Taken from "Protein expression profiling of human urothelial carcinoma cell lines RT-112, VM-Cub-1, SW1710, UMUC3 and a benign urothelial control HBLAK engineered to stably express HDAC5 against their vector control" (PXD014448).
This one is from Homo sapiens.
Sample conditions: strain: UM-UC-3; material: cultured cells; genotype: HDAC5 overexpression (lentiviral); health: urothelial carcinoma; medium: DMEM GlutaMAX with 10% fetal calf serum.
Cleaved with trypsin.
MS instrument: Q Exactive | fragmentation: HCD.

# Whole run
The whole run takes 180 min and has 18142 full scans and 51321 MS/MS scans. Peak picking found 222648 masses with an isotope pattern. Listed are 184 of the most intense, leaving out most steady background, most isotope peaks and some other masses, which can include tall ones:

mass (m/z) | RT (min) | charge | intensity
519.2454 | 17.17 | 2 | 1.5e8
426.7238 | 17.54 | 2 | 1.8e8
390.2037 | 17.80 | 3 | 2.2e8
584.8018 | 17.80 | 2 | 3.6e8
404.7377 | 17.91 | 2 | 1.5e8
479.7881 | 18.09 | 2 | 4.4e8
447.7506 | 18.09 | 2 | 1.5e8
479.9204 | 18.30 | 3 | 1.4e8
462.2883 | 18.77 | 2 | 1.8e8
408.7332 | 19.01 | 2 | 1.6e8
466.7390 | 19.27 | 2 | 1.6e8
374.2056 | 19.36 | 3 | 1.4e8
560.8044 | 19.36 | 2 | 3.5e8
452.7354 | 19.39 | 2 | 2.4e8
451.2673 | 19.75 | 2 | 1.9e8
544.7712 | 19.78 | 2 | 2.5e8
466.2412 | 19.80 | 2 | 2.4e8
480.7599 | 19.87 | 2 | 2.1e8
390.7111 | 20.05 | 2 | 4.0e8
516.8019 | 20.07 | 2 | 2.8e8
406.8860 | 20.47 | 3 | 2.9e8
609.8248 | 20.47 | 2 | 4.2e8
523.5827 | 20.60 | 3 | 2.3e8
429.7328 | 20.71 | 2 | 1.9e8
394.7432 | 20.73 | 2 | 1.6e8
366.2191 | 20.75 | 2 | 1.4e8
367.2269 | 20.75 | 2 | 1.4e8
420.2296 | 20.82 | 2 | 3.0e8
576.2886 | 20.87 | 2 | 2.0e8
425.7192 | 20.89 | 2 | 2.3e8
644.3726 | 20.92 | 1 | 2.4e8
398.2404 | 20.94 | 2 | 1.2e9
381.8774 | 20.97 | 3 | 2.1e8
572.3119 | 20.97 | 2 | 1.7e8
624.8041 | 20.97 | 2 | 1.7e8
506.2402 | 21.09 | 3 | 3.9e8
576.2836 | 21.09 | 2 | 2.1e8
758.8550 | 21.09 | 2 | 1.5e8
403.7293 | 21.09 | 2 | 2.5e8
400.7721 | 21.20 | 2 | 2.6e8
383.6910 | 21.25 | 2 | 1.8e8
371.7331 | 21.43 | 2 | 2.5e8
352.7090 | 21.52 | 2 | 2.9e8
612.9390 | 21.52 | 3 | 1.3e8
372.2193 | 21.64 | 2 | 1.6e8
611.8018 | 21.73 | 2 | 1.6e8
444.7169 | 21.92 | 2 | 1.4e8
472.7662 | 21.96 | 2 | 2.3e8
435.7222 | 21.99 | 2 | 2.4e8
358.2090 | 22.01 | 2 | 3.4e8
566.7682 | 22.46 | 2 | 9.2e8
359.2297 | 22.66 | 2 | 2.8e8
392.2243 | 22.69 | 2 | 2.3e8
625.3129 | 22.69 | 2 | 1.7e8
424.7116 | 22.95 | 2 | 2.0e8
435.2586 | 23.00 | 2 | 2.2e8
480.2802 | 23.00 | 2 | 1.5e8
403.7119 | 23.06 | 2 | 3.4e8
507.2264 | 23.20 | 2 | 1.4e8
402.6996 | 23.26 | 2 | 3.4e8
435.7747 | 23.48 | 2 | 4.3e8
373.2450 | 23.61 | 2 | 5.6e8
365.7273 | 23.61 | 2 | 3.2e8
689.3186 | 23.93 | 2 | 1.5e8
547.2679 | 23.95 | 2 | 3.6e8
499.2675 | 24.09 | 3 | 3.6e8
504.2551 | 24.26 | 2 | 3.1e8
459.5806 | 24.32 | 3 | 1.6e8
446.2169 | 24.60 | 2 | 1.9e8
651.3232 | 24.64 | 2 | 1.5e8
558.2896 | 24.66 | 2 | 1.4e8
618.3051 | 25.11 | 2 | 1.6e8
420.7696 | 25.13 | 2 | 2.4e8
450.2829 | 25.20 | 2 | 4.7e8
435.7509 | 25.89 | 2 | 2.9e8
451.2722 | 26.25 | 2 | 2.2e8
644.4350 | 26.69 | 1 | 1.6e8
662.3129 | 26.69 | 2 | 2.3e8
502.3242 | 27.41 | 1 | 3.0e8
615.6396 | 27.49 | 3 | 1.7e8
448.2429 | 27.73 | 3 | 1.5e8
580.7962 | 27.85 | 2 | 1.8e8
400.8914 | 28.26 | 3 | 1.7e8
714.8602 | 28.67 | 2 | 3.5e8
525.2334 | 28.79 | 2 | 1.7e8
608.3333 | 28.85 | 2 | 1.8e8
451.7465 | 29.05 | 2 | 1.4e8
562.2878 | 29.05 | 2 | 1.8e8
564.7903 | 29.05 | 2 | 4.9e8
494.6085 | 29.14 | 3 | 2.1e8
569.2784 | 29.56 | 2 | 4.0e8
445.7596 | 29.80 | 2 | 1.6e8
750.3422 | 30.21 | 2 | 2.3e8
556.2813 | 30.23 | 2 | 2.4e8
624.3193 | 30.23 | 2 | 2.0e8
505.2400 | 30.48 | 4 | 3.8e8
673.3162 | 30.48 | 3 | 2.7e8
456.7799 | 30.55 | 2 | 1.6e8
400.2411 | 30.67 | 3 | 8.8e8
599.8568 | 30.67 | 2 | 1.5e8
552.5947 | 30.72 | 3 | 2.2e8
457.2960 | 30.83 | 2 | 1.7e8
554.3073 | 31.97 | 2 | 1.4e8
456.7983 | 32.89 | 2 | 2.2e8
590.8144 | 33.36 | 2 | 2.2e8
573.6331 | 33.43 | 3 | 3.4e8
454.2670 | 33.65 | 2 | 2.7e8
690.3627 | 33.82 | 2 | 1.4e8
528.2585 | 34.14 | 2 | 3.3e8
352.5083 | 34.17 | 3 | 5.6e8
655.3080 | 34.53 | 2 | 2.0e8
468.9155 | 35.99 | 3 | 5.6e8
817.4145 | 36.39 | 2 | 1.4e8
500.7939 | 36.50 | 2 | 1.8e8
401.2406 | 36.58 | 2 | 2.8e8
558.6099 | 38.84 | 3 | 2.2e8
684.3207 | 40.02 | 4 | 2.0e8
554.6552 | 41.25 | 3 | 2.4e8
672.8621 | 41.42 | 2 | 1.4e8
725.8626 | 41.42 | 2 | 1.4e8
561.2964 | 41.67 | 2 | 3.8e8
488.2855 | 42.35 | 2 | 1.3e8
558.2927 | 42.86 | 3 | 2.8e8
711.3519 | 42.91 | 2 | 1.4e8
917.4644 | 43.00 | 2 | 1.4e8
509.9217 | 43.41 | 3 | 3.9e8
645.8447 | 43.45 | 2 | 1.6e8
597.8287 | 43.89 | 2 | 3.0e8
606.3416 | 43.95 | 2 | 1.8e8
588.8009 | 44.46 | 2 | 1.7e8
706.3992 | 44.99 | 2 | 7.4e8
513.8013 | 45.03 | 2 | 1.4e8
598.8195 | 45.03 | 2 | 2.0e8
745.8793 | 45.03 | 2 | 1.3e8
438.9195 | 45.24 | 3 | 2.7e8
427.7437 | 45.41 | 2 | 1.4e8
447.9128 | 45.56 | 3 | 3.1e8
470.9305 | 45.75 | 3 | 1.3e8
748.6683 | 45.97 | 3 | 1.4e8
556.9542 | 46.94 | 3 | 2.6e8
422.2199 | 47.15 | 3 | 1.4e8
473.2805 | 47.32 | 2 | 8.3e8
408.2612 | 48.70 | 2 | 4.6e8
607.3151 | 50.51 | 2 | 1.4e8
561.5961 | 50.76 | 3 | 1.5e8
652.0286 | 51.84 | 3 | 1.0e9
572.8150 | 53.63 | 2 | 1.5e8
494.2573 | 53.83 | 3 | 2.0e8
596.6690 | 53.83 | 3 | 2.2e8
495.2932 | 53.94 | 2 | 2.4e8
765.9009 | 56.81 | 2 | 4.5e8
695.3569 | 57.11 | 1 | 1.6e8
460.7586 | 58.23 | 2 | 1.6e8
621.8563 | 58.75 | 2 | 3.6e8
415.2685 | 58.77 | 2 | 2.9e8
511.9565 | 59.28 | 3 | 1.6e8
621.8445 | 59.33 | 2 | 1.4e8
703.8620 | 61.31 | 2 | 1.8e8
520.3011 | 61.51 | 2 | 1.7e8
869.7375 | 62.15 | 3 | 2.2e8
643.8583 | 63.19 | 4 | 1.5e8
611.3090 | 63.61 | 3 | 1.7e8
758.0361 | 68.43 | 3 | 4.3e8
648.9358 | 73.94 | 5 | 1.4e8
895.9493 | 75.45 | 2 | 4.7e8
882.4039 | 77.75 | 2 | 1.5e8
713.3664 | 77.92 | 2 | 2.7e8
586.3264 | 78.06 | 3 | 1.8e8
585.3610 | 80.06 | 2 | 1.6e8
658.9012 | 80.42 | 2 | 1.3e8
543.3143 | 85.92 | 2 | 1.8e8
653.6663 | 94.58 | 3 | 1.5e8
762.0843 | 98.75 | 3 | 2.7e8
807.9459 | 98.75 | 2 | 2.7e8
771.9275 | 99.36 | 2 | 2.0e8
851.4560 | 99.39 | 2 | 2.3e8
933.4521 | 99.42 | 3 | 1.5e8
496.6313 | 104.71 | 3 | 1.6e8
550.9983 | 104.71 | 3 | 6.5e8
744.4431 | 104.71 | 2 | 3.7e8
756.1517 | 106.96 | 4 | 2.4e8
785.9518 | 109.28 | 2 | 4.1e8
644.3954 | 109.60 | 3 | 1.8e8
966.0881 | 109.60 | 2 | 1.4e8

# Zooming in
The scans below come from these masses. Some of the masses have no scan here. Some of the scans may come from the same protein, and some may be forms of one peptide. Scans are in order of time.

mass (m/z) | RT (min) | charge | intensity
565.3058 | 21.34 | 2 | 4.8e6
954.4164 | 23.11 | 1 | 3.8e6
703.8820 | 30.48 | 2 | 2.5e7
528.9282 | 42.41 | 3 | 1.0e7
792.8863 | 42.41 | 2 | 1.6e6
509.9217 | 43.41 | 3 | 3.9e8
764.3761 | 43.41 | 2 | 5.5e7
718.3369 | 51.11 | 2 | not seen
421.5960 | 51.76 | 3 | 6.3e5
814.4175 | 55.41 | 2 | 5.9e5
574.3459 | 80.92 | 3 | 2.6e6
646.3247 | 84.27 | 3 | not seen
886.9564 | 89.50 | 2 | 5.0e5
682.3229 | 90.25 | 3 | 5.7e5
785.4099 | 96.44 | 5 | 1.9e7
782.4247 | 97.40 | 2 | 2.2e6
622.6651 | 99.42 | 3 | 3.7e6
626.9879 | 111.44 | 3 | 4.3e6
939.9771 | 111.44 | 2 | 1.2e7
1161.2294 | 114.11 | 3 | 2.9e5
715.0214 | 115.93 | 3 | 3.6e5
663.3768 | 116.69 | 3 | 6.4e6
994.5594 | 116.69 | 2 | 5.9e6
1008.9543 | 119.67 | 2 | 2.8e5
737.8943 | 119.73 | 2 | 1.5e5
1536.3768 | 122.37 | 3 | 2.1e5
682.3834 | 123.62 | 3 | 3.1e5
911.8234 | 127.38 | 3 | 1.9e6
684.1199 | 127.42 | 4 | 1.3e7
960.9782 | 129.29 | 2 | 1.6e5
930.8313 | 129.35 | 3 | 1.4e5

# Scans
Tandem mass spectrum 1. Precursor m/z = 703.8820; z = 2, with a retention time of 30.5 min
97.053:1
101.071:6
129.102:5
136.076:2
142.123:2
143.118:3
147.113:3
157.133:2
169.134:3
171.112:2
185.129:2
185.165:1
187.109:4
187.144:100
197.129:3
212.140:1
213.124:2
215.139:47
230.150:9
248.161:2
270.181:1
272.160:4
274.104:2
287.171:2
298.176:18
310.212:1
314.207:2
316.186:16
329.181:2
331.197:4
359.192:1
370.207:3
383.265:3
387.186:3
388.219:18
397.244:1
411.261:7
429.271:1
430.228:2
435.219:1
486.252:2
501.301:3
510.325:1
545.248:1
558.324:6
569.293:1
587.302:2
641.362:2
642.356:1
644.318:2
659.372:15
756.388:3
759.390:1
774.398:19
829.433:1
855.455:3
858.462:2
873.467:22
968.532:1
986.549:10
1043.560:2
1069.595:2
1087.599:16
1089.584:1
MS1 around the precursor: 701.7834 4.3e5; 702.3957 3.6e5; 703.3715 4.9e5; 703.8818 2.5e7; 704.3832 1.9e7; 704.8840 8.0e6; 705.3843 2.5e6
Marked peaks:
y(1) +K: 147.11
y(2) +T: 248.16
b(2) +TL: 215.14
b(3) +T: 316.19
b(4) +I: 429.27
y(1)-H2O: 129.10
y(2)-H2O: 230.15
b(2)-H2O: 197.13
b(3)-H2O: 298.18
b(4)-H2O: 411.26
b(5)-H2O: 510.33
a(2): 187.14
internal GI-CO: 143.12
internal GI: 171.11
internal TGI: 272.16
internal DTG: 274.10
internal TIV: 314.21
internal TGIG: 329.18
internal DTGI: 387.19
Putative IDs: {"TLTIVDTGIGM[Carbamidomethyl]TK": "outside chance, 30%", "TLTIVD[Carbamidomethyl]TGIGMTK": "outside chance, 20%", "TLTLVD[Carbamidomethyl]TGIGMTK": "outside chance, 20%"}
Protein: Heat shock protein HSP 90-beta (HSP90AB1, P08238) (or a close relative), if the peptide is right

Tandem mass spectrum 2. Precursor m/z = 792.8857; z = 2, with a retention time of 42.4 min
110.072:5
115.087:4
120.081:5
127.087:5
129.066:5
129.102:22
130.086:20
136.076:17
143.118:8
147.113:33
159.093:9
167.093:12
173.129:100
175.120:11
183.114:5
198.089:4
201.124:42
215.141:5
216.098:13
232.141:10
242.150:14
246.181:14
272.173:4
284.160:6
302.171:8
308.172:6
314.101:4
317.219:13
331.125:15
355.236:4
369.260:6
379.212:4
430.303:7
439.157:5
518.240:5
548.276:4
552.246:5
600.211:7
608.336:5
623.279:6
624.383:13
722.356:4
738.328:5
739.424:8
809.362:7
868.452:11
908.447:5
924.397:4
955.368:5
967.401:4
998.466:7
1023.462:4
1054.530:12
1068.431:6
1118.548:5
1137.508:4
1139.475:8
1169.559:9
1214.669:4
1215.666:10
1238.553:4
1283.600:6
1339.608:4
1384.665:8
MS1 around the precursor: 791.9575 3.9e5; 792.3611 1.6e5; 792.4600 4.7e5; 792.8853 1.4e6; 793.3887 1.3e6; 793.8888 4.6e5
Marked peaks:
y(1) +K: 147.11
y(2) +V: 246.18
y(3) +A: 317.22
y(4) +L: 430.30
y(5) +H[Carbamidomethyl]: 624.38
y(7) +ED: 868.45
y(8) +W: 1054.53
y(9) +D: 1169.56
y(10) +N: 1283.60
b(2) +SL: 201.12
b(3) +T: 302.17
y(1)-H2O: 129.10
y(1)-NH3: 130.09
b(2)-H2O: 183.11
b(3)-H2O: 284.16
a(2): 173.13
internal TN-H2O: 198.09
internal LT: 215.14
internal TN: 216.10
internal H[Carbamidomethyl]L: 308.17
internal TND: 331.13
internal H[Carbamidomethyl]LA: 379.21
internal EDH[Carbamidomethyl]: 439.16
imm. H: 110.07
imm. W: 159.09
Putative IDs: {"SLTNDWEDH[Carbamidomethyl]LAVK": "probable, 90%"}
Protein: Heat shock protein HSP 90-beta (HSP90AB1, P08238) (or a close relative)

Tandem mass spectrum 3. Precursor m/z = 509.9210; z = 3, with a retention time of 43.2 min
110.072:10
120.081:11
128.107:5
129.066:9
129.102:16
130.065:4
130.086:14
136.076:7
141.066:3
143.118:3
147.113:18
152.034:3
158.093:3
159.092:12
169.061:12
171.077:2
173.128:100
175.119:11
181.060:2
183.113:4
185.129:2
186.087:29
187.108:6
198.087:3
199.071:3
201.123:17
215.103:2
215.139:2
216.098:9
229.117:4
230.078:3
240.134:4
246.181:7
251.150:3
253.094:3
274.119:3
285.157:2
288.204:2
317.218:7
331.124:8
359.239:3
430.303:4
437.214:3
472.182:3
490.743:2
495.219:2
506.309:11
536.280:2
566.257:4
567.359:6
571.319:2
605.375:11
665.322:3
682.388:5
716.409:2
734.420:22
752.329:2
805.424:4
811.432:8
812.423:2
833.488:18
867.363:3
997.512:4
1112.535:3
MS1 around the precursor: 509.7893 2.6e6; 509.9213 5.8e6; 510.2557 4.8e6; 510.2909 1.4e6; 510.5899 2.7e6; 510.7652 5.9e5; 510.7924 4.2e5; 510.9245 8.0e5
Compared with scan 2, this peptide measures about 57.02 Da lighter. Recurring here: that scan's b(2), y(1), y(2), y(3) and y(4). Shifted by that mass: scan 2's y(5) to 567.36, y(7) to 811.43, y(8) to 997.51, y(9) to 1112.54.
Marked peaks:
y(1) +K: 147.11
y(2) +V: 246.18
y(3) +A: 317.22
y(4) +L: 430.30
y(5) +H: 567.36
y(6) +D: 682.39
y(7) +E: 811.43
y(8) +W: 997.51
y(9) +D: 1112.54
b(2) +SL: 201.12
y(1)-H2O: 129.10
y(1)-NH3: 130.09
y(8)-NH3 2+: 490.74
b(2)-H2O: 183.11
a(2): 173.13
internal LA: 185.13
internal TN-H2O: 198.09
internal LT: 215.14
internal TN: 216.10
internal ND: 230.08
internal HL: 251.15
internal DH: 253.09
internal TND: 331.12
internal DHLA: 437.21
internal EDHL: 495.22
imm. H: 110.07
imm. W: 159.09
Putative IDs: {"SLTNDWEDHLAVK": "secure, 99%"}
Protein: Heat shock protein HSP 90-beta (HSP90AB1, P08238) (or a close relative)
Apparently also in the isolation window: GQVEVFALR (2+), giving y(1) 175.12, b(2) 186.09, b(3) 285.16, y(2) 288.20, y(3) 359.24, y(4) 506.31, y(5) 605.38, y(6) 734.42, y(7) 833.49

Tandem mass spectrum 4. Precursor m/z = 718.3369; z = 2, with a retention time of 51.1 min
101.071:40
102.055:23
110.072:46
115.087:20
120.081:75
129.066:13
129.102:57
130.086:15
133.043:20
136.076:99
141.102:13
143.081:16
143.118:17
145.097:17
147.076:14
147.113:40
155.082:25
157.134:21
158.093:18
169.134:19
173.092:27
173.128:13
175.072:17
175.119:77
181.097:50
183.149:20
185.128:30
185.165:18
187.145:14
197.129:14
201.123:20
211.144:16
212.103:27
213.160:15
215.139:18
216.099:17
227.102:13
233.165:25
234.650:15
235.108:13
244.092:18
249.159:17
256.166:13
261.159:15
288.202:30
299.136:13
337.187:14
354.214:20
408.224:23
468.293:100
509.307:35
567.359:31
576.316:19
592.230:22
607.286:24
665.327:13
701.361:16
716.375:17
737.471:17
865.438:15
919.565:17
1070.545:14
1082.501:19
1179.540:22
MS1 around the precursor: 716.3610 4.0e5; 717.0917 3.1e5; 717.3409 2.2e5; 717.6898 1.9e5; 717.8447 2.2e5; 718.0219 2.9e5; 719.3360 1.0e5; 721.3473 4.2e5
Marked peaks:
y(1) +R: 175.12
y(5): 665.33
y(7) +SL: 865.44
y(9) +GC[Carbamidomethyl]: 1082.50
y(10) +P: 1179.54
b(2) +AA: 143.08
y(1)-NH3: 158.09
a(2): 115.09
imm. E: 102.06
imm. F: 120.08
imm. C(cam): 133.04
Putative IDs: {"AANPGC[Carbamidomethyl]SLEDFVR": "secure, 99%"}
Protein: Rab3 GTPase-activating protein catalytic subunit (RAB3GAP1, Q15042)

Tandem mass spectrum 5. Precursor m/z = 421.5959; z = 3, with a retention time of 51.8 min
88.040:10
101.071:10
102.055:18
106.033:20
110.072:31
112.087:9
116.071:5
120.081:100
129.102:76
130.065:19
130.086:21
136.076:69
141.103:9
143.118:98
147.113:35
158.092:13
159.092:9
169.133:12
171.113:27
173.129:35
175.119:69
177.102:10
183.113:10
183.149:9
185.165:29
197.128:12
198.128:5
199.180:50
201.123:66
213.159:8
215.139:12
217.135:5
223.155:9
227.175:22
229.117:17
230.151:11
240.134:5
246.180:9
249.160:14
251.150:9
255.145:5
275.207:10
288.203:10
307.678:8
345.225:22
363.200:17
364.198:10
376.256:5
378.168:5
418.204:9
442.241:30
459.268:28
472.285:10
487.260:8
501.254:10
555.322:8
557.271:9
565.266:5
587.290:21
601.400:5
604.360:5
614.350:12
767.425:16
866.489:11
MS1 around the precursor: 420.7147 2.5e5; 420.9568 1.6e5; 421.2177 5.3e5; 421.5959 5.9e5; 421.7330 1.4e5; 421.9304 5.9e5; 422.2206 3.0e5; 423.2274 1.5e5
Marked peaks:
y(1) +K: 147.11
y(2) +K: 275.21
y(3) +T: 376.26
y(5) +DI: 604.36
y(6) +Y: 767.43
y(7) +V: 866.49
b(2) +GI: 171.11
y(1)-H2O: 129.10
y(1)-NH3: 130.09
a(2): 143.12
internal VYD: 378.17
imm. D: 88.04
imm. Y: 136.08
Putative IDs: {"GIILVYDITKK": "secure, 99%"}
Protein: Ras-related protein Rab-12 (RAB12, Q6IQ22)

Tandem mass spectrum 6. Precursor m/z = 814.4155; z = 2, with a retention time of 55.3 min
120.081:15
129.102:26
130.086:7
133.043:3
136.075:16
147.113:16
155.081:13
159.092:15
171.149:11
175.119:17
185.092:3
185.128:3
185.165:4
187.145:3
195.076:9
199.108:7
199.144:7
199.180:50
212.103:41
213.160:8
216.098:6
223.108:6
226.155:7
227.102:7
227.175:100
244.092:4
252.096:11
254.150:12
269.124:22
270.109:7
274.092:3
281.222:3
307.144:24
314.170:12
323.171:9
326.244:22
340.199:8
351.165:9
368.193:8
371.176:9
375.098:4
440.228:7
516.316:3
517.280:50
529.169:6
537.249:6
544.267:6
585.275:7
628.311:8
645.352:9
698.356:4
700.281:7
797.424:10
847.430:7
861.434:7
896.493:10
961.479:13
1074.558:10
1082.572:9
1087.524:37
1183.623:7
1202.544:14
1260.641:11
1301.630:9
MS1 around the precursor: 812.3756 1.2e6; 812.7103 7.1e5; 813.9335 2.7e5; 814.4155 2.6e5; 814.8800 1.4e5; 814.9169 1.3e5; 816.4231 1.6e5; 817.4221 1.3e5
Marked peaks:
y(1) +K: 147.11
y(2) +C[Carbamidomethyl]: 307.14
y(4) +PL: 517.28
y(7) +TTQ: 847.43
y(8) +N: 961.48
y(9) +L: 1074.56
y(10) +W: 1260.64
b(2) +NP: 212.10
b(3) +G: 269.12
b(4) +V: 368.19
y(1)-H2O: 129.10
y(1)-NH3: 130.09
y(5)-NH3: 628.31
b(2)-NH3: 195.08
b(3)-NH3: 252.10
b(4)-NH3: 351.17
b(5)-NH3: 537.25
a(4): 340.20
internal PGV: 254.15
internal PLC[Carbamidomethyl]: 371.18
internal PGVW: 440.23
imm. C(cam): 133.04
imm. W: 159.09
Putative IDs: {"NPGVWLNTTQPLC[Carbamidomethyl]K": "secure, 99%"}
Protein: Methyl-CpG-binding domain protein 3 (MBD3, O95983)

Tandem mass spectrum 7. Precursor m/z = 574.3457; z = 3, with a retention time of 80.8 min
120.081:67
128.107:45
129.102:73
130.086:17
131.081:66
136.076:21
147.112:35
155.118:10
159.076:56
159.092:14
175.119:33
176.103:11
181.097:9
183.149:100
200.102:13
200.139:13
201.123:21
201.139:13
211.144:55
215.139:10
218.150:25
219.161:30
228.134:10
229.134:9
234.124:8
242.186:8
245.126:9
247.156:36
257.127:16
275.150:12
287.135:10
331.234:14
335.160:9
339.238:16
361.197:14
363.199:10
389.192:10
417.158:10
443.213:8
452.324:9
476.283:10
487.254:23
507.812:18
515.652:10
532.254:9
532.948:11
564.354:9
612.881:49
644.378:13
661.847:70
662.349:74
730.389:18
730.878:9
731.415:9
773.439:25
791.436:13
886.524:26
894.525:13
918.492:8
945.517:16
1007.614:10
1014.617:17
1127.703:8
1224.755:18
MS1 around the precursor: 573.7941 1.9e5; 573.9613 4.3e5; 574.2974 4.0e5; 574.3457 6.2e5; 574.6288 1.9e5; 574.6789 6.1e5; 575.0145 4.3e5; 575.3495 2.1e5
Marked peaks:
y(1) +K: 147.11
y(2) +A: 218.15
y(3) +L: 331.23
y(7): 773.44
y(8) +I: 886.52
y(9) +K: 1014.62
y(9) 2+: 507.81
y(10) +L: 1127.70
y(10) 2+: 564.35
y(11) +P: 1224.76
y(11) 2+: 612.88
b(2) +SA: 159.08
b(3) +Q: 287.14
y(1)-H2O: 129.10
y(1)-NH3: 130.09
y(2)-H2O: 200.14
y(2)-NH3: 201.12
a(2): 131.08
internal PLK: 339.24
internal EELA: 443.21
internal LPLK: 452.32
Putative IDs: {"SAQPLPLKIEELALAK": "secure, 99%"}
Protein: Apoptotic chromatin condensation inducer in the nucleus (ACIN1, Q9UKV3)

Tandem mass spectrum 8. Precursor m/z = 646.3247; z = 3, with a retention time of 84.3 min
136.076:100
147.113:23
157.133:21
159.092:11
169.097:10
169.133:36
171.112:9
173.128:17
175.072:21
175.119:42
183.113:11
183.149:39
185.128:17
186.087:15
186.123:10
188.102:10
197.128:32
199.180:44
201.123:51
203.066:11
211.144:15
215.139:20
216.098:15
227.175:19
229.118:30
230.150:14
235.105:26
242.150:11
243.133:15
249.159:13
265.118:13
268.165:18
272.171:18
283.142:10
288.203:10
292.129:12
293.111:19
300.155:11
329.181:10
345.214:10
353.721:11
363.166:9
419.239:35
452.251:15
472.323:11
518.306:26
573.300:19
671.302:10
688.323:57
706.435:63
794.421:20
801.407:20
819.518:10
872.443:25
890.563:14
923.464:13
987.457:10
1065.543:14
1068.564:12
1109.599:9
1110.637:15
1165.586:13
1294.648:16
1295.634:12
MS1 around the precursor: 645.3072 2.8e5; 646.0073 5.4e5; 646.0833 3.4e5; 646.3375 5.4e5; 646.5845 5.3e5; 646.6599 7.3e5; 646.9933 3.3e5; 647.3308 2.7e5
Marked peaks:
y(1) +K: 147.11
y(3) +PT: 345.21
y(6) +GNG: 573.30
y(7) +N[Deamidated]: 688.32
y(8) +I: 801.41
y(9) +A: 872.44
y(11) +PV: 1068.56
b(2) +NT: 216.10
b(3) +F: 363.17
b(9): 1065.54
y(2)-H2O: 230.15
y(7)-NH3: 671.30
a(2): 188.10
internal PVA: 268.17
internal AIN[Deamidated]: 300.16
imm. Y: 136.08
Putative IDs: {"NTFYETLPVAIN[Deamidated]GNGPTK": "probable, 90%", "NTFYETLPVAINGN[Deamidated]GPTK": "outside chance, 5%"}
The fragments leave the site open.
Protein: Procollagen-lysine,2-oxoglutarate 5-dioxygenase 2 (PLOD2, O00469)

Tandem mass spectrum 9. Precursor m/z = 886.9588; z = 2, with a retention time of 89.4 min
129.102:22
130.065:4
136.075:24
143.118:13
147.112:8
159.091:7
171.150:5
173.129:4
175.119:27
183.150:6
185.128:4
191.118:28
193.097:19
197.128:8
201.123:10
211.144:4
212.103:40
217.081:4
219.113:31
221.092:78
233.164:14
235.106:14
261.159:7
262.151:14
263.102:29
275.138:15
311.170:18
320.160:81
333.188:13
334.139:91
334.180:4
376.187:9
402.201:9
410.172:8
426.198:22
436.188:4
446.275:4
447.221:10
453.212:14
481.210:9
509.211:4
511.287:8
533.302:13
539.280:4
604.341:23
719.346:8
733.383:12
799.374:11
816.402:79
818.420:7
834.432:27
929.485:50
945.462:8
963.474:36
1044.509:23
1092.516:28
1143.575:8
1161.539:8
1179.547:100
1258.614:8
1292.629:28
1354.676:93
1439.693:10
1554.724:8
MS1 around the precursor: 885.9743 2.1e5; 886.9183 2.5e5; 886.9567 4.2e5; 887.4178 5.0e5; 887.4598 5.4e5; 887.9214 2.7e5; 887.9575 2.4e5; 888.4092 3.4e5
Marked peaks:
y(1) +R: 175.12
y(2) +S: 262.15
y(4) +C[Carbamidomethyl]S: 509.21
y(6) +PL: 719.35
y(7) +P: 816.40
y(8) +L: 929.49
y(9) +D: 1044.51
y(10) +V: 1143.58
y(12) +PN: 1354.68
b(2) +GY: 221.09
b(3) +V: 320.16
y(7)-NH3: 799.37
a(2): 193.10
internal VPN: 311.17
internal PNVD: 426.20
internal PNVDL: 539.28
imm. Y: 136.08
Putative IDs: {"GYVVPNVDLPPLC[Carbamidomethyl]SSR": "secure, 99%"}
Protein: Exosome complex component RRP43 (EXOSC8, Q96B26)
Apparently also in the isolation window: AFDFLSEETEASLASR (2+), giving b(2) 219.11, y(3) 333.19, b(3) 334.14, y(4) 446.28, b(4) 481.21, y(5) 533.30, y(6) 604.34, y(7) 733.38, y(8) 834.43, y(9) 963.47, y(10) 1092.52, y(11) 1179.55, y(12) 1292.63, y(13) 1439.69, y(14) 1554.72

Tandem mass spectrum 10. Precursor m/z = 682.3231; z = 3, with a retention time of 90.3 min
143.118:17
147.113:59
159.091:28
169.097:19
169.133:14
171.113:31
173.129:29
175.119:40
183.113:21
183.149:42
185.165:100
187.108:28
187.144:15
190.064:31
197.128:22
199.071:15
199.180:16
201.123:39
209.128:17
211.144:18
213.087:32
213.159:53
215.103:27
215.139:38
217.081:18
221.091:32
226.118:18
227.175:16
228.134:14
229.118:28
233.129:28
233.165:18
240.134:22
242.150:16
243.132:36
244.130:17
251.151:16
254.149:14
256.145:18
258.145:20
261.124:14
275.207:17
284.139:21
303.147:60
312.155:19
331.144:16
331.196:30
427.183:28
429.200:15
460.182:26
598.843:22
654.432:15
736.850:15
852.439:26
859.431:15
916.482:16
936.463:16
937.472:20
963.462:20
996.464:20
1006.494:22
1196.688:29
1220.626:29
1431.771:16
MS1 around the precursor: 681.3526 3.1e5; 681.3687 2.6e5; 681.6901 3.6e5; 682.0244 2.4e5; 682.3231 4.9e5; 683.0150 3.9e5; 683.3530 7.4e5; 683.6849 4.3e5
Marked peaks:
y(1) +K: 147.11
y(8): 996.46
y(12) 2+: 736.85
b(2) +[Carbamidomethyl]-C[Carbamidomethyl]L: 331.14
b(3) +E: 460.18
a(1): 190.06
a(2): 303.15
Putative IDs: {"[Carbamidomethyl]-C[Carbamidomethyl]LELFSELAEDKENYK": "outside chance, 35%"}
Protein: Heat shock protein HSP 90-beta (HSP90AB1, P08238), if the peptide is right

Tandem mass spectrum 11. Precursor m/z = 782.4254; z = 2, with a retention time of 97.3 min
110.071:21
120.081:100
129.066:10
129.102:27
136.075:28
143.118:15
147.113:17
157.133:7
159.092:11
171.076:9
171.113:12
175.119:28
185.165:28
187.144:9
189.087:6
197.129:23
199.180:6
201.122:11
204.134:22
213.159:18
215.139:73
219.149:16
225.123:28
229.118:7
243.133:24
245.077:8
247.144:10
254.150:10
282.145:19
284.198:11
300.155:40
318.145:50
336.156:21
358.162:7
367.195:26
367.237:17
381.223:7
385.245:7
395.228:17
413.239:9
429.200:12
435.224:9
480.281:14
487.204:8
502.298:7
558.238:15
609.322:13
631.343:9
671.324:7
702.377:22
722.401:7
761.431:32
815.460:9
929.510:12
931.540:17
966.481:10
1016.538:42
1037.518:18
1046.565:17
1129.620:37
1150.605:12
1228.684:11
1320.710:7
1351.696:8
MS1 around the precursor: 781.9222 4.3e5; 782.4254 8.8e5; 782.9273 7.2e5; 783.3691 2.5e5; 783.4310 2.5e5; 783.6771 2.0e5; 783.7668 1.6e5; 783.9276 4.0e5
Marked peaks:
y(1) +R: 175.12
y(4) +VVE: 502.30
y(5) +E: 631.34
y(6) +A: 702.38
y(7) +L: 815.46
y(8) +N: 929.51
y(9) +S: 1016.54
y(10) +L: 1129.62
y(11) +V: 1228.68
b(2) +ST: 189.09
b(3) +F: 336.16
b(4) +V: 435.22
b(2)-H2O: 171.08
b(3)-H2O: 318.15
imm. F: 120.08
Putative IDs: {"STFVLSNLAEVVER": "secure, 99%"}
Protein: F-box only protein 22 (FBXO22, Q8NEZ5)
Apparently also in the isolation window: EIGLLADEIEIYGK (2+), giving y(1) 147.11, y(2) 204.13, b(2) 243.13, b(3) 300.16, y(3) 367.20, b(4) 413.24, y(4) 480.28, y(5) 609.32, y(8) 966.48, y(9) 1037.52, y(10) 1150.61, y(12) 1320.71

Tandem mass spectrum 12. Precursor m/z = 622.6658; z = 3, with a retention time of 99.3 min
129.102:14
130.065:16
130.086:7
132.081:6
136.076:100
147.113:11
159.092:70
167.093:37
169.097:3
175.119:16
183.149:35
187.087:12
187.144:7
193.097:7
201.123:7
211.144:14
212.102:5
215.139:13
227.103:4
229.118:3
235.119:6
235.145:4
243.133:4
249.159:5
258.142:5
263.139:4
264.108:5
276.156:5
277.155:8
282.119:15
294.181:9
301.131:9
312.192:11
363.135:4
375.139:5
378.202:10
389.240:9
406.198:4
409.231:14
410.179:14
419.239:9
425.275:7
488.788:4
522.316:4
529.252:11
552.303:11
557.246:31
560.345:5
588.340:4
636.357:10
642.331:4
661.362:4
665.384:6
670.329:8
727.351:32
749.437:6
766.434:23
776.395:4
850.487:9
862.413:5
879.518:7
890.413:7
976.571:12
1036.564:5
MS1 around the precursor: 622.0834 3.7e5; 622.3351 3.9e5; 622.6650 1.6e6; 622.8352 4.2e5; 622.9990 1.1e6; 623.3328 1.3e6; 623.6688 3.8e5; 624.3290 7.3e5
Marked peaks:
y(1) +K: 147.11
y(2) +E: 276.16
y(3) +L: 389.24
y(4) +Y: 552.30
y(5) +L: 665.38
y(6) +T: 766.43
y(7) +I: 879.52
y(8) +P: 976.57
y(8) 2+: 488.79
b(2) +[Carbamidomethyl]-HS: 282.12
b(3) +Q: 410.18
b(4) +F: 557.25
b(5) +I: 670.33
b(6) +G: 727.35
b(7) +Y: 890.41
y(1)-H2O: 129.10
y(1)-NH3: 130.09
y(2)-H2O: 258.14
b(2)-H2O: 264.11
a(1): 167.09
a(4): 529.25
a(5): 642.33
internal PI-CO: 183.15
internal IT-CO: 187.14
internal PI: 211.14
internal IT: 215.14
internal LE: 243.13
internal LY-CO: 249.16
internal LY: 277.16
internal PIT-H2O: 294.18
internal PIT: 312.19
internal TLY: 378.20
internal YLE: 406.20
internal PITL: 425.28
internal PITLY: 588.34
imm. Y: 136.08
Putative IDs: {"[Carbamidomethyl]-HSQFIGYPITLYLEK": "outside chance, 30%", "[Carbamidomethyl]-HSQFLGYPITLYLEK": "outside chance, 30%", "H[Carbamidomethyl]SQFIGYPITLYLEK": "outside chance, 15%"}
Protein: Heat shock protein HSP 90-beta (HSP90AB1, P08238) (or a close relative), if the peptide is right

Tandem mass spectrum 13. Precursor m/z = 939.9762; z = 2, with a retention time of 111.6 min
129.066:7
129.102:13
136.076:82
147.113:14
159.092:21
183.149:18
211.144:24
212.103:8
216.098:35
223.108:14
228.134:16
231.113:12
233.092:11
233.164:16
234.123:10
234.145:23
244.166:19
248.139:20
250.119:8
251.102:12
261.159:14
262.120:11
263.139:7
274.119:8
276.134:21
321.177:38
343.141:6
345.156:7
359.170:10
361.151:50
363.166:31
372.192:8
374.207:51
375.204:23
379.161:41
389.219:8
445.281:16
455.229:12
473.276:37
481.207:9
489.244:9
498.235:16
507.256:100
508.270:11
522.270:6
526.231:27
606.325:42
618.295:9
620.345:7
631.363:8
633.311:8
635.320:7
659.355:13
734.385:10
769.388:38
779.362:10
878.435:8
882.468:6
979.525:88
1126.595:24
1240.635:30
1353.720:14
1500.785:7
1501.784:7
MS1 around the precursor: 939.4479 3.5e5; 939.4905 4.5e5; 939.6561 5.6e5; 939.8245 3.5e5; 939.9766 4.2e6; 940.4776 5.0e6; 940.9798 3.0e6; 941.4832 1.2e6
Marked peaks:
y(1) +K: 147.11
y(2) +S: 234.15
y(3) +S: 321.18
y(4) +W: 507.26
y(5) +V: 606.33
y(6) +Y: 769.39
y(7) +I: 882.47
y(8) +P: 979.53
y(9) +F: 1126.60
y(10) +N: 1240.64
y(11) +I: 1353.72
y(12) +F: 1500.79
b(2) +YS: 251.10
b(3) +Q: 379.16
b(4) +F: 526.23
y(1)-H2O: 129.10
y(4)-H2O: 489.24
b(2)-H2O: 233.09
b(3)-H2O: 361.15
a(2): 223.11
a(4): 498.24
internal PI-CO: 183.15
internal PI: 211.14
internal SQ: 216.10
internal IN: 228.13
internal FI-CO: 233.16
internal NF-CO: 234.12
internal QF-CO: 248.14
internal FI: 261.16
internal NF: 262.12
internal YV: 263.14
internal WS: 274.12
internal QF: 276.13
internal SQF-H2O: 345.16
internal NFP: 359.17
internal SQF: 363.17
internal PIY: 374.21
internal FIN: 375.20
internal QFI: 389.22
internal PIYV: 473.28
internal FINF: 522.27
internal PIYVW: 659.36
imm. Y: 136.08
imm. W: 159.09
y(12) isotope: 1501.78
Putative IDs: {"YSQFINFPIYVWSSK": "secure, 99%"}
Protein: Endoplasmin (HSP90B1, P14625)

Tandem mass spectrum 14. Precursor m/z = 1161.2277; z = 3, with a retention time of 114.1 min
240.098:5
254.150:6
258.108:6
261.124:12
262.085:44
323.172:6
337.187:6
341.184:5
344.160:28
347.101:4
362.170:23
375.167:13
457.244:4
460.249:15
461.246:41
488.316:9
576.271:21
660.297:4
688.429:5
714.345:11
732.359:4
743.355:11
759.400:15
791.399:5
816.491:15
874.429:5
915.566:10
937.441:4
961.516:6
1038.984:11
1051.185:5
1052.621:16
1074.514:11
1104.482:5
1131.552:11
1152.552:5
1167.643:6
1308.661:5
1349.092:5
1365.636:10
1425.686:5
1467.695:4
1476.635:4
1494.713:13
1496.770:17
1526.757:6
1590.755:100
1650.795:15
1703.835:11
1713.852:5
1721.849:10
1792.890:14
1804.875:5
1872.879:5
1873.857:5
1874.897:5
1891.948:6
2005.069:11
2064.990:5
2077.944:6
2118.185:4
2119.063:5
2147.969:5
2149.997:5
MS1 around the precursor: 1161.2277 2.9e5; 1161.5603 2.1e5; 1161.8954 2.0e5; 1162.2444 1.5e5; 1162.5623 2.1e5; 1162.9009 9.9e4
Marked peaks:
y(4): 488.32
y(6) +TV: 688.43
y(7) +Q: 816.49
y(8) +V: 915.57
y(9) +H: 1052.62
y(10) +D: 1167.64
y(13) +TEE: 1526.76
y(16) +C[Carbamidomethyl]GE: 1872.88
y(18) 2+ +GF: 1038.98
y(19) +A: 2147.97
y(19) 2+: 1074.51
Putative IDs: {"ESIPGVSLSSDFIAGFC[Carbamidomethyl]GETEEDHVQTVSLLR picked at isotope +2": "probable, 90%"}
Protein: Mitochondrial tRNA methylthiotransferase CDK5RAP1 (CDK5RAP1, Q96SZ6)

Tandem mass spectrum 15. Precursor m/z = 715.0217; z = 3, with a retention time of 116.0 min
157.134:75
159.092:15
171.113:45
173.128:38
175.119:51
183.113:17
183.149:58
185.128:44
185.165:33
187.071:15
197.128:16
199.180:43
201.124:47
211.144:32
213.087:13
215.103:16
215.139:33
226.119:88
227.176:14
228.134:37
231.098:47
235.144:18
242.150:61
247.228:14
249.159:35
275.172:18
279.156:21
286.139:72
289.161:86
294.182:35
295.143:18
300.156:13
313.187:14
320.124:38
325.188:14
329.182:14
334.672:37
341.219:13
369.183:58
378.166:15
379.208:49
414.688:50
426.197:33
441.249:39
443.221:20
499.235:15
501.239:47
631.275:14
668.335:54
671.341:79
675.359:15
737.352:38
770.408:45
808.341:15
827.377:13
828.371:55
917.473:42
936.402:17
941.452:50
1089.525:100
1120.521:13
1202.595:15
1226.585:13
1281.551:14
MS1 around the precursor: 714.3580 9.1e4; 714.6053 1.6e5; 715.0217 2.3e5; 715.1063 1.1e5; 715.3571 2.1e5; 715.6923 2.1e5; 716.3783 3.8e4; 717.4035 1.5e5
Marked peaks:
y(2) +FK: 294.18
y(3) +F: 441.25
y(5) +TE: 671.34
y(6) +V: 770.41
y(7) +F: 917.47
y(9) +GD: 1089.53
b(3) +KAE: 329.18
b(4) +N: 443.22
b(6) +PQ: 668.34
b(6) 2+: 334.67
b(7) +C[Carbamidomethyl]: 828.37
b(7) 2+: 414.69
b(8) +L: 941.45
b(11) +LGD: 1226.59
b(2)-NH3: 183.11
b(4)-NH3: 426.20
internal LGD: 286.14
internal GDF: 320.12
internal TEF: 378.17
internal PQC[Carbamidomethyl]L: 499.24
Putative IDs: {"KAENPQC[Carbamidomethyl]LLGDFVTEFFK": "secure, 99%"}
Protein: Rab3 GTPase-activating protein catalytic subunit (RAB3GAP1, Q15042)

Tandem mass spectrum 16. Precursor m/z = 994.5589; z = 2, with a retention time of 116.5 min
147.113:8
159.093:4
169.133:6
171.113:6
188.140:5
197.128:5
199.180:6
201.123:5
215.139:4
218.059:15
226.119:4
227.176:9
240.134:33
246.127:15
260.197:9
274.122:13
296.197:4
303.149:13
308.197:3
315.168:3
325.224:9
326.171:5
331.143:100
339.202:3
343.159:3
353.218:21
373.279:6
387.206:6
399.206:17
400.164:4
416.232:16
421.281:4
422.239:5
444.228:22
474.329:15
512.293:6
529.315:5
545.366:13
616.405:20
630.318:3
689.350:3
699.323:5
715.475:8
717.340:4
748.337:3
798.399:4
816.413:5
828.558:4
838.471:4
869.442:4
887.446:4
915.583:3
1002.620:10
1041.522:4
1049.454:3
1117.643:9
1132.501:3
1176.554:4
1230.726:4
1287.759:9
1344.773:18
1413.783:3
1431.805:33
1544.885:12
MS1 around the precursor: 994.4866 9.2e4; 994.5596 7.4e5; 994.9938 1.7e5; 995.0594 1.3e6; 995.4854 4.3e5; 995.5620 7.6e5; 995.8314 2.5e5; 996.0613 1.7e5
Marked peaks:
y(1) +K: 147.11
y(2) +L: 260.20
y(3) +L: 373.28
y(4) +T: 474.33
y(5) +A: 545.37
y(6) +A: 616.41
y(7) +V: 715.48
y(8) +L: 828.56
y(9) +S: 915.58
y(10) +S: 1002.62
y(11) +D: 1117.64
y(12) +L: 1230.73
y(13) +G: 1287.76
y(14) +G: 1344.77
y(15) +S: 1431.81
y(16) +L: 1544.89
b(2) +IG: 171.11
b(3) +C[Carbamidomethyl]: 331.14
b(4) +L: 444.23
y(15)-H2O: 1413.78
a(3): 303.15
a(4): 416.23
internal TL-H2O: 197.13
internal LL-CO: 199.18
internal LS: 201.12
internal TL: 215.14
internal GC[Carbamidomethyl]: 218.06
internal LL: 227.18
internal C[Carbamidomethyl]L-CO: 246.13
internal C[Carbamidomethyl]L: 274.12
internal LSGG: 315.17
internal GGLD: 343.16
internal C[Carbamidomethyl]LL: 387.21
Putative IDs: {"IGC[Carbamidomethyl]LLSGGLDSSLVAATLLK": "secure, 99%"}
Protein: Asparagine synthetase [glutamine-hydrolyzing] (ASNS, P08243)

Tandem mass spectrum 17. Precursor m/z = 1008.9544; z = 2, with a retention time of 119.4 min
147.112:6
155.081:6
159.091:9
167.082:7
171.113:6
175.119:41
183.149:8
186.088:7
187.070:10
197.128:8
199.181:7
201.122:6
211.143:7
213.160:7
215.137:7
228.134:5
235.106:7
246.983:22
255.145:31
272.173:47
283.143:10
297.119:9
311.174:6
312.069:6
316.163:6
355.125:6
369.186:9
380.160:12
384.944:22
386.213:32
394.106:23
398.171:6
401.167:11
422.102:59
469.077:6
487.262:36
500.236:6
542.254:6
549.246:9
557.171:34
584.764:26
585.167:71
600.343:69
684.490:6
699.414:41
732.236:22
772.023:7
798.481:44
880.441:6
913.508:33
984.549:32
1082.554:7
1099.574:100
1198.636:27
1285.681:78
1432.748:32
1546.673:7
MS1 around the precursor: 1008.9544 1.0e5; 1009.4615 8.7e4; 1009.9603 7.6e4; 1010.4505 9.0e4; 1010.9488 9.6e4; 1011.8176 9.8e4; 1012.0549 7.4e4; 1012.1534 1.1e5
Marked peaks:
y(1) +R: 175.12
y(2) +P: 272.17
y(3) +N: 386.21
y(4) +T: 487.26
y(5) +L: 600.34
y(6) +V: 699.41
y(7) +V: 798.48
y(8) +D: 913.51
y(9) +A: 984.55
y(10) +D: 1099.57
y(11) +V: 1198.64
y(12) +S: 1285.68
y(13) +F: 1432.75
b(3) +C[Pyro-carbamidomethyl]DY: 422.10
b(4) +Y: 585.17
b(5) +F: 732.24
y(2)-NH3: 255.15
y(3)-NH3: 369.19
y(10)-NH3: 1082.55
a(3): 394.11
a(4): 557.17
internal DA: 187.07
internal LT-H2O: 197.13
internal VL: 213.16
internal LT: 215.14
internal FS: 235.11
internal YFS-H2O: 380.16
internal YFS: 398.17
internal VDAD: 401.17
Putative IDs: {"C[Pyro-carbamidomethyl]DYYFSVDADVVLTNPR": "favoured, 70%"}
Protein: Procollagen-lysine,2-oxoglutarate 5-dioxygenase 2 (PLOD2, O00469), if the peptide is right

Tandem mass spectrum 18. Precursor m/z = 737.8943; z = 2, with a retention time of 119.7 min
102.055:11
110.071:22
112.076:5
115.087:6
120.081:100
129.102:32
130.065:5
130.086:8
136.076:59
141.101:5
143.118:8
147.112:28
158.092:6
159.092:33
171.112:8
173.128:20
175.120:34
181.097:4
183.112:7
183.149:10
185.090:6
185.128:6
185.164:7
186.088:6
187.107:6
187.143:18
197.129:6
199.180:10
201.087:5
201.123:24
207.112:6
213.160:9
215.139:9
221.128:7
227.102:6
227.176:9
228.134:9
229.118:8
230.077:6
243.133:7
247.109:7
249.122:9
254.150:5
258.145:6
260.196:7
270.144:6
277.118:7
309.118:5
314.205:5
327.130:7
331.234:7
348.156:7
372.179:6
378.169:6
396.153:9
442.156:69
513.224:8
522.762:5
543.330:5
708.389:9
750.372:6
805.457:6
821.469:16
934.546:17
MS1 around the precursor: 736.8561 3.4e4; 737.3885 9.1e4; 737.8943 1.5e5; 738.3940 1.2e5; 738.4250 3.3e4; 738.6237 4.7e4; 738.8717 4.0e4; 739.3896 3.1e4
Marked peaks:
y(1) +K: 147.11
y(2) +L: 260.20
y(3) +A: 331.23
y(6) +TFE: 708.39
y(7) +L: 821.47
y(8) +L: 934.55
b(3) +[Gln->pyro-Glu]-QTN: 327.13
b(4) +D: 442.16
y(1)-H2O: 129.10
y(1)-NH3: 130.09
y(3)-NH3: 314.21
b(3)-H2O: 309.12
b(7)-NH3: 750.37
a(2): 185.09
internal FEA: 348.16
imm. E: 102.06
imm. F: 120.08
Putative IDs: {"[Gln->pyro-Glu]-QTNDVLLTFEALK": "secure, 99%"}
Protein: DDB1- and CUL4-associated factor 1 (DCAF1, Q9Y4B6)

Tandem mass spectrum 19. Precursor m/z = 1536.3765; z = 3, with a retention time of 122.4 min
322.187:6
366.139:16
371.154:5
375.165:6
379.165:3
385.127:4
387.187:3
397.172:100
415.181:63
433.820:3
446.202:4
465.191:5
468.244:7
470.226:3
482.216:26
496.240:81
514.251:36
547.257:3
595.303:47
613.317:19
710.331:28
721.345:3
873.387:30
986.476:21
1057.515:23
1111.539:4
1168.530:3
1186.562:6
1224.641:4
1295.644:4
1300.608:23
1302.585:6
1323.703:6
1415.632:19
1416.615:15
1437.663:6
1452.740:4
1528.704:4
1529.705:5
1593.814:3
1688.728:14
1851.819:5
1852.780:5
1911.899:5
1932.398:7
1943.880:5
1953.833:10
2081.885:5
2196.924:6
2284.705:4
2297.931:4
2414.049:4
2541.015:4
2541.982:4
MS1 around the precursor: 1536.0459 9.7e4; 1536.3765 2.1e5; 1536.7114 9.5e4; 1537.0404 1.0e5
Marked peaks:
y(2) +FR: 322.19
y(3) +C[Carbamidomethyl]: 482.22
y(4) +I: 595.30
y(5) +D: 710.33
y(6) +Y: 873.39
y(7) +L: 986.48
y(8) +A: 1057.52
y(9) +E: 1186.56
y(10) +N: 1300.61
y(11) +D: 1415.63
y(12) +I: 1528.70
y(13) +C[Carbamidomethyl]: 1688.73
y(14) +Y: 1851.82
y(16) +ET: 2081.89
y(17) +D: 2196.92
y(18) +T: 2297.93
y(20) +EN: 2541.02
y(3)-NH3: 465.19
y(9)-H2O: 1168.53
internal PYN: 375.17
internal PYNA: 446.20
y(12) isotope: 1529.71
Putative IDs: {"VSDTVVEPYNATLSIHQLVENTDETYC[Carbamidomethyl]IDNEALYDIC[Carbamidomethyl]FR": "probable, 90%"}
Protein: Tubulin beta-3 chain (TUBB3, Q13509)

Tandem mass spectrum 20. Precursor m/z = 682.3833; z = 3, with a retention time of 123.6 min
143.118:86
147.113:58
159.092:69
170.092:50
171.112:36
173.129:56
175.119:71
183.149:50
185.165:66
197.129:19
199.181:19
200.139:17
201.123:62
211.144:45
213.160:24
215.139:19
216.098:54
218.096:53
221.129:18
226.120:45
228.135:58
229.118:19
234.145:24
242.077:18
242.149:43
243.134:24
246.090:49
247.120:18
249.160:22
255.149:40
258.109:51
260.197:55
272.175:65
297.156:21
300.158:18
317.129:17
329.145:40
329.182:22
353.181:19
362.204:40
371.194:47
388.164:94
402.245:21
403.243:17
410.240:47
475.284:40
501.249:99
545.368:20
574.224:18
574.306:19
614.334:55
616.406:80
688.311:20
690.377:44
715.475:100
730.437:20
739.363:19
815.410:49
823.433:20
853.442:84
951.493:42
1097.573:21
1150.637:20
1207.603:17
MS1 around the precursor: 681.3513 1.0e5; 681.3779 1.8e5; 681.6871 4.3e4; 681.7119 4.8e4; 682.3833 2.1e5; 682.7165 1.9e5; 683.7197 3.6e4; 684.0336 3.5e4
Relative to scan 16, this peptide measures about 57.02 Da heavier. Recurring here: that scan's y(1), y(2), y(5), y(6) and y(7). Shifted by that mass: scan 16's b(2) to 228.14, b(3) to 388.16, b(4) to 501.25.
Marked peaks:
y(1) +K: 147.11
y(2) +L: 260.20
y(5) +ATL: 545.37
y(6) +A: 616.41
y(7) +V: 715.48
b(1) +[Carbamidomethyl]-I: 171.11
b(2) +G: 228.14
b(3) +C[Carbamidomethyl]: 388.16
b(4) +L: 501.25
b(5) +L: 614.33
b(8) +SGG: 815.41
a(1): 143.12
a(2): 200.14
internal VAA: 242.15
Putative IDs: {"[Carbamidomethyl]-IGC[Carbamidomethyl]LLSGGLDSSLVAATLLK": "probable, 90%"}
Protein: Asparagine synthetase [glutamine-hydrolyzing] (ASNS, P08243)

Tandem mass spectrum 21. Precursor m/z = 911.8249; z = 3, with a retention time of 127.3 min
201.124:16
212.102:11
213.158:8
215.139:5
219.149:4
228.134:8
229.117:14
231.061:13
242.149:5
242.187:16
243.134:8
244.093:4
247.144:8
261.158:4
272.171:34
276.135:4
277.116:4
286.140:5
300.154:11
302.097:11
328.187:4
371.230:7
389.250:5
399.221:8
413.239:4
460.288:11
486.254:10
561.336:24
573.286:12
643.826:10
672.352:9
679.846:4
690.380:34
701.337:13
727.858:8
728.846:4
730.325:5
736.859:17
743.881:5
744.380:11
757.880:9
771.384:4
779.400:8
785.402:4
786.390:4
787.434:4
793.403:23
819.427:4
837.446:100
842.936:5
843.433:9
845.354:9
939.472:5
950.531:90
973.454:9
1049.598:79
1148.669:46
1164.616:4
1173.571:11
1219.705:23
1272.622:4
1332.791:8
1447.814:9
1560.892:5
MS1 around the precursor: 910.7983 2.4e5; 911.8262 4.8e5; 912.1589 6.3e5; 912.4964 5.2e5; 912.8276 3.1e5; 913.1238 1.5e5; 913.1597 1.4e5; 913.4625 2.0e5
Marked peaks:
y(3) +TLR: 389.25
y(4) +A: 460.29
y(5) +T: 561.34
y(6) +E: 690.38
y(7) +F: 837.45
y(8) +L: 950.53
y(9) +V: 1049.60
y(10) +V: 1148.67
y(11) +A: 1219.71
y(12) +L: 1332.79
y(13) +D: 1447.81
y(14) +L: 1560.89
b(2) +IK: 242.19
b(3) +E: 371.23
b(4) +D: 486.25
b(6) +ED: 730.33
b(7) +D: 845.35
b(8) +K: 973.45
b(10) +TV: 1173.57
b(11) 2+ +L: 643.83
b(12) 2+ +D: 701.34
b(13) 2+ +L: 757.88
b(14) 2+ +A: 793.40
b(15) 2+ +V: 842.94
internal TV: 201.12
internal VL: 213.16
internal TL: 215.14
internal LD: 229.12
internal DD: 231.06
internal LF: 261.16
internal FE: 277.12
internal DLA: 300.15
internal VLD: 328.19
internal DLAV: 399.22
internal LDLA: 413.24
b(15) 2+ isotope: 843.43
Putative IDs: {"IKEDEDDKTVLDLAVVLFETATLR": "secure, 99%"}
Protein: Endoplasmin (HSP90B1, P14625)

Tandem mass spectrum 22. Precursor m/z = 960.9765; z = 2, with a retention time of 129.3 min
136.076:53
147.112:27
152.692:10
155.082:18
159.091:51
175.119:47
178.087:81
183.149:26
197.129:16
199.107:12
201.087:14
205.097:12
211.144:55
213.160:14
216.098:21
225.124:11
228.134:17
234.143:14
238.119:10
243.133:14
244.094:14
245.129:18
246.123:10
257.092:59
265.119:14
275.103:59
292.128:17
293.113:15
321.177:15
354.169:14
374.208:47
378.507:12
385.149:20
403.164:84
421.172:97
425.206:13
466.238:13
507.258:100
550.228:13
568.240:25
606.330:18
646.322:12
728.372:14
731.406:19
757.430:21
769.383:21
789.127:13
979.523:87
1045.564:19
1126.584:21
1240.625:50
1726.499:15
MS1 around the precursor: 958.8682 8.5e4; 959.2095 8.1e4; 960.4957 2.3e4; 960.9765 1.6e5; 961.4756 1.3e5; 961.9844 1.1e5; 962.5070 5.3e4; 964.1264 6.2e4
Relative to scan 13, the neutral mass is about 42.00 Da heavier. Recurring here: that scan's y(2), y(3), y(4), y(5), y(6), y(8), y(9) and y(10). Shifted by that mass: scan 13's b(3) to 421.17, b(4) to 568.24.
Marked peaks:
y(1) +K: 147.11
y(2) +S: 234.14
y(3) +S: 321.18
y(4) +W: 507.26
y(5) +V: 606.33
y(6) +Y: 769.38
y(8) +PI: 979.52
y(9) +F: 1126.58
y(10) +N: 1240.63
b(2) +[Acetyl]-YS: 293.11
b(3) +Q: 421.17
b(4) +F: 568.24
b(2)-H2O: 275.10
b(3)-H2O: 403.16
b(4)-H2O: 550.23
a(1): 178.09
a(2): 265.12
internal PI-CO: 183.15
internal PI: 211.14
internal SQ: 216.10
internal IN: 228.13
internal FP: 245.13
internal PIY: 374.21
imm. Y: 136.08
imm. W: 159.09
Putative IDs: {"[Acetyl]-YSQFINFPIYVWSSK": "probable, 85%"}
Protein: Endoplasmin (HSP90B1, P14625)

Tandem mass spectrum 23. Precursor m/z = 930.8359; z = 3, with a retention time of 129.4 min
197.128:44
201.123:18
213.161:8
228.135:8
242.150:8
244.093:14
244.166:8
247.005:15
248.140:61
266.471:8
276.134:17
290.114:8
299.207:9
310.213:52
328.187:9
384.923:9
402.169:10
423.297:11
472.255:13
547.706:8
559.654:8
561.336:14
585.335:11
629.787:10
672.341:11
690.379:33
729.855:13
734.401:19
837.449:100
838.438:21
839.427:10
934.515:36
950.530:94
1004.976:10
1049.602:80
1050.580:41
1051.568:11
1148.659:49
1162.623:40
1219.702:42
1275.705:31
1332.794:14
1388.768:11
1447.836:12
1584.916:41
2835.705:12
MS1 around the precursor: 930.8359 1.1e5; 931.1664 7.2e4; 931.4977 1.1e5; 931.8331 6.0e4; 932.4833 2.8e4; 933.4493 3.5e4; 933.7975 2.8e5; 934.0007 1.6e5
Marked peaks:
y(5): 561.34
y(6) +E: 690.38
y(7) +F: 837.45
y(8) +L: 950.53
y(9) +V: 1049.60
y(10) +V: 1148.66
y(11) +A: 1219.70
y(12) +L: 1332.79
y(13) +D: 1447.84
b(2) +[Carbamidomethyl]-IK: 299.21
b(11) 2+: 672.34
b(12) 2+ +D: 729.86
y(19)-NH3 2+: 1051.57
internal TV: 201.12
internal VL: 213.16
internal VLD: 328.19
Putative IDs: {"[Carbamidomethyl]-IKEDEDDKTVLDLAVVLFETATLR": "outside chance, 30%", "IK[Carbamidomethyl]EDEDDKTVLDLAVVLFETATLR": "outside chance, 10%"}
The fragments leave the site open.
Protein: Endoplasmin (HSP90B1, P14625), if the peptide is right

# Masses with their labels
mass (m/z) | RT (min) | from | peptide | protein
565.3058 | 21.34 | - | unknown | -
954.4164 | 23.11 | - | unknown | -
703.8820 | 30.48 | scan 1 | TLTIVDTGIGM[Carbamidomethyl]TK (only a guess) | HSP90AB1 (or a close relative), if the peptide is right
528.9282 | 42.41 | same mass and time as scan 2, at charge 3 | SLTNDWEDH[Carbamidomethyl]LAVK | HSP90AB1 (or a close relative)
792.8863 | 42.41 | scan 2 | SLTNDWEDH[Carbamidomethyl]LAVK | HSP90AB1 (or a close relative)
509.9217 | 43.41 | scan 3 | SLTNDWEDHLAVK | HSP90AB1 (or a close relative)
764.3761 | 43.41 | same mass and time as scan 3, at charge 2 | SLTNDWEDHLAVK | HSP90AB1 (or a close relative)
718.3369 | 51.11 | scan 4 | AANPGC[Carbamidomethyl]SLEDFVR | RAB3GAP1
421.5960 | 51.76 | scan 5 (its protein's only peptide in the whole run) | GIILVYDITKK | RAB12 (rests on one peptide)
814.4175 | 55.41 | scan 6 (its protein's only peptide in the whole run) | NPGVWLNTTQPLC[Carbamidomethyl]K | MBD3 (rests on one peptide)
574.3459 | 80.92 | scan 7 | SAQPLPLKIEELALAK | ACIN1
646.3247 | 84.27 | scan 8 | NTFYETLPVAIN[Deamidated]GNGPTK (site uncertain) | PLOD2
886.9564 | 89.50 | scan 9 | GYVVPNVDLPPLC[Carbamidomethyl]SSR | EXOSC8
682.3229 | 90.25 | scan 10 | [Carbamidomethyl]-C[Carbamidomethyl]LELFSELAEDKENYK (only a guess) | HSP90AB1, if the peptide is right
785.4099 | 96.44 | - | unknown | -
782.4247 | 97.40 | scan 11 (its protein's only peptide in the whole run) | STFVLSNLAEVVER | FBXO22 (rests on one peptide)
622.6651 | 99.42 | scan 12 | [Carbamidomethyl]-HSQFIGYPITLYLEK (only a guess) | HSP90AB1 (or a close relative), if the peptide is right
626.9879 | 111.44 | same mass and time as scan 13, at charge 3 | YSQFINFPIYVWSSK | HSP90B1
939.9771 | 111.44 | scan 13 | YSQFINFPIYVWSSK | HSP90B1
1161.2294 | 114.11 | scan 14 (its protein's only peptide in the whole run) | ESIPGVSLSSDFIAGFC[Carbamidomethyl]GETEEDHVQTVSLLR picked at isotope +2 | CDK5RAP1 (rests on one peptide)
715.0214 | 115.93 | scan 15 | KAENPQC[Carbamidomethyl]LLGDFVTEFFK | RAB3GAP1
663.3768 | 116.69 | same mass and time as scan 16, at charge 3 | IGC[Carbamidomethyl]LLSGGLDSSLVAATLLK | ASNS
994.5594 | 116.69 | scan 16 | IGC[Carbamidomethyl]LLSGGLDSSLVAATLLK | ASNS
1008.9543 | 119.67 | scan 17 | C[Pyro-carbamidomethyl]DYYFSVDADVVLTNPR (uncertain) | PLOD2, if the peptide is right
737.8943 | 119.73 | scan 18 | [Gln->pyro-Glu]-QTNDVLLTFEALK | DCAF1
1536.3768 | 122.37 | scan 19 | VSDTVVEPYNATLSIHQLVENTDETYC[Carbamidomethyl]IDNEALYDIC[Carbamidomethyl]FR | TUBB3
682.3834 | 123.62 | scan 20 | [Carbamidomethyl]-IGC[Carbamidomethyl]LLSGGLDSSLVAATLLK | ASNS
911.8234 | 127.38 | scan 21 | IKEDEDDKTVLDLAVVLFETATLR | HSP90B1
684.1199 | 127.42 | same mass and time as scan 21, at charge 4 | IKEDEDDKTVLDLAVVLFETATLR | HSP90B1
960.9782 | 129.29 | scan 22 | [Acetyl]-YSQFINFPIYVWSSK | HSP90B1
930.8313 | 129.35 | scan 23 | [Carbamidomethyl]-IKEDEDDKTVLDLAVVLFETATLR (only a guess) | HSP90B1, if the peptide is right

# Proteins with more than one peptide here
- Scans 4 and 15: 2 peptides of Rab3 GTPase-activating protein catalytic subunit (RAB3GAP1, Q15042). These scans cover residues 316-333 and 688-700 of its 981 residues.
- Scans 13, 21 and 22: 2 peptides of Endoplasmin (HSP90B1, P14625). These scans cover residues 271-285 and 701-724 of its 803 residues. Scan 23 may belong here too.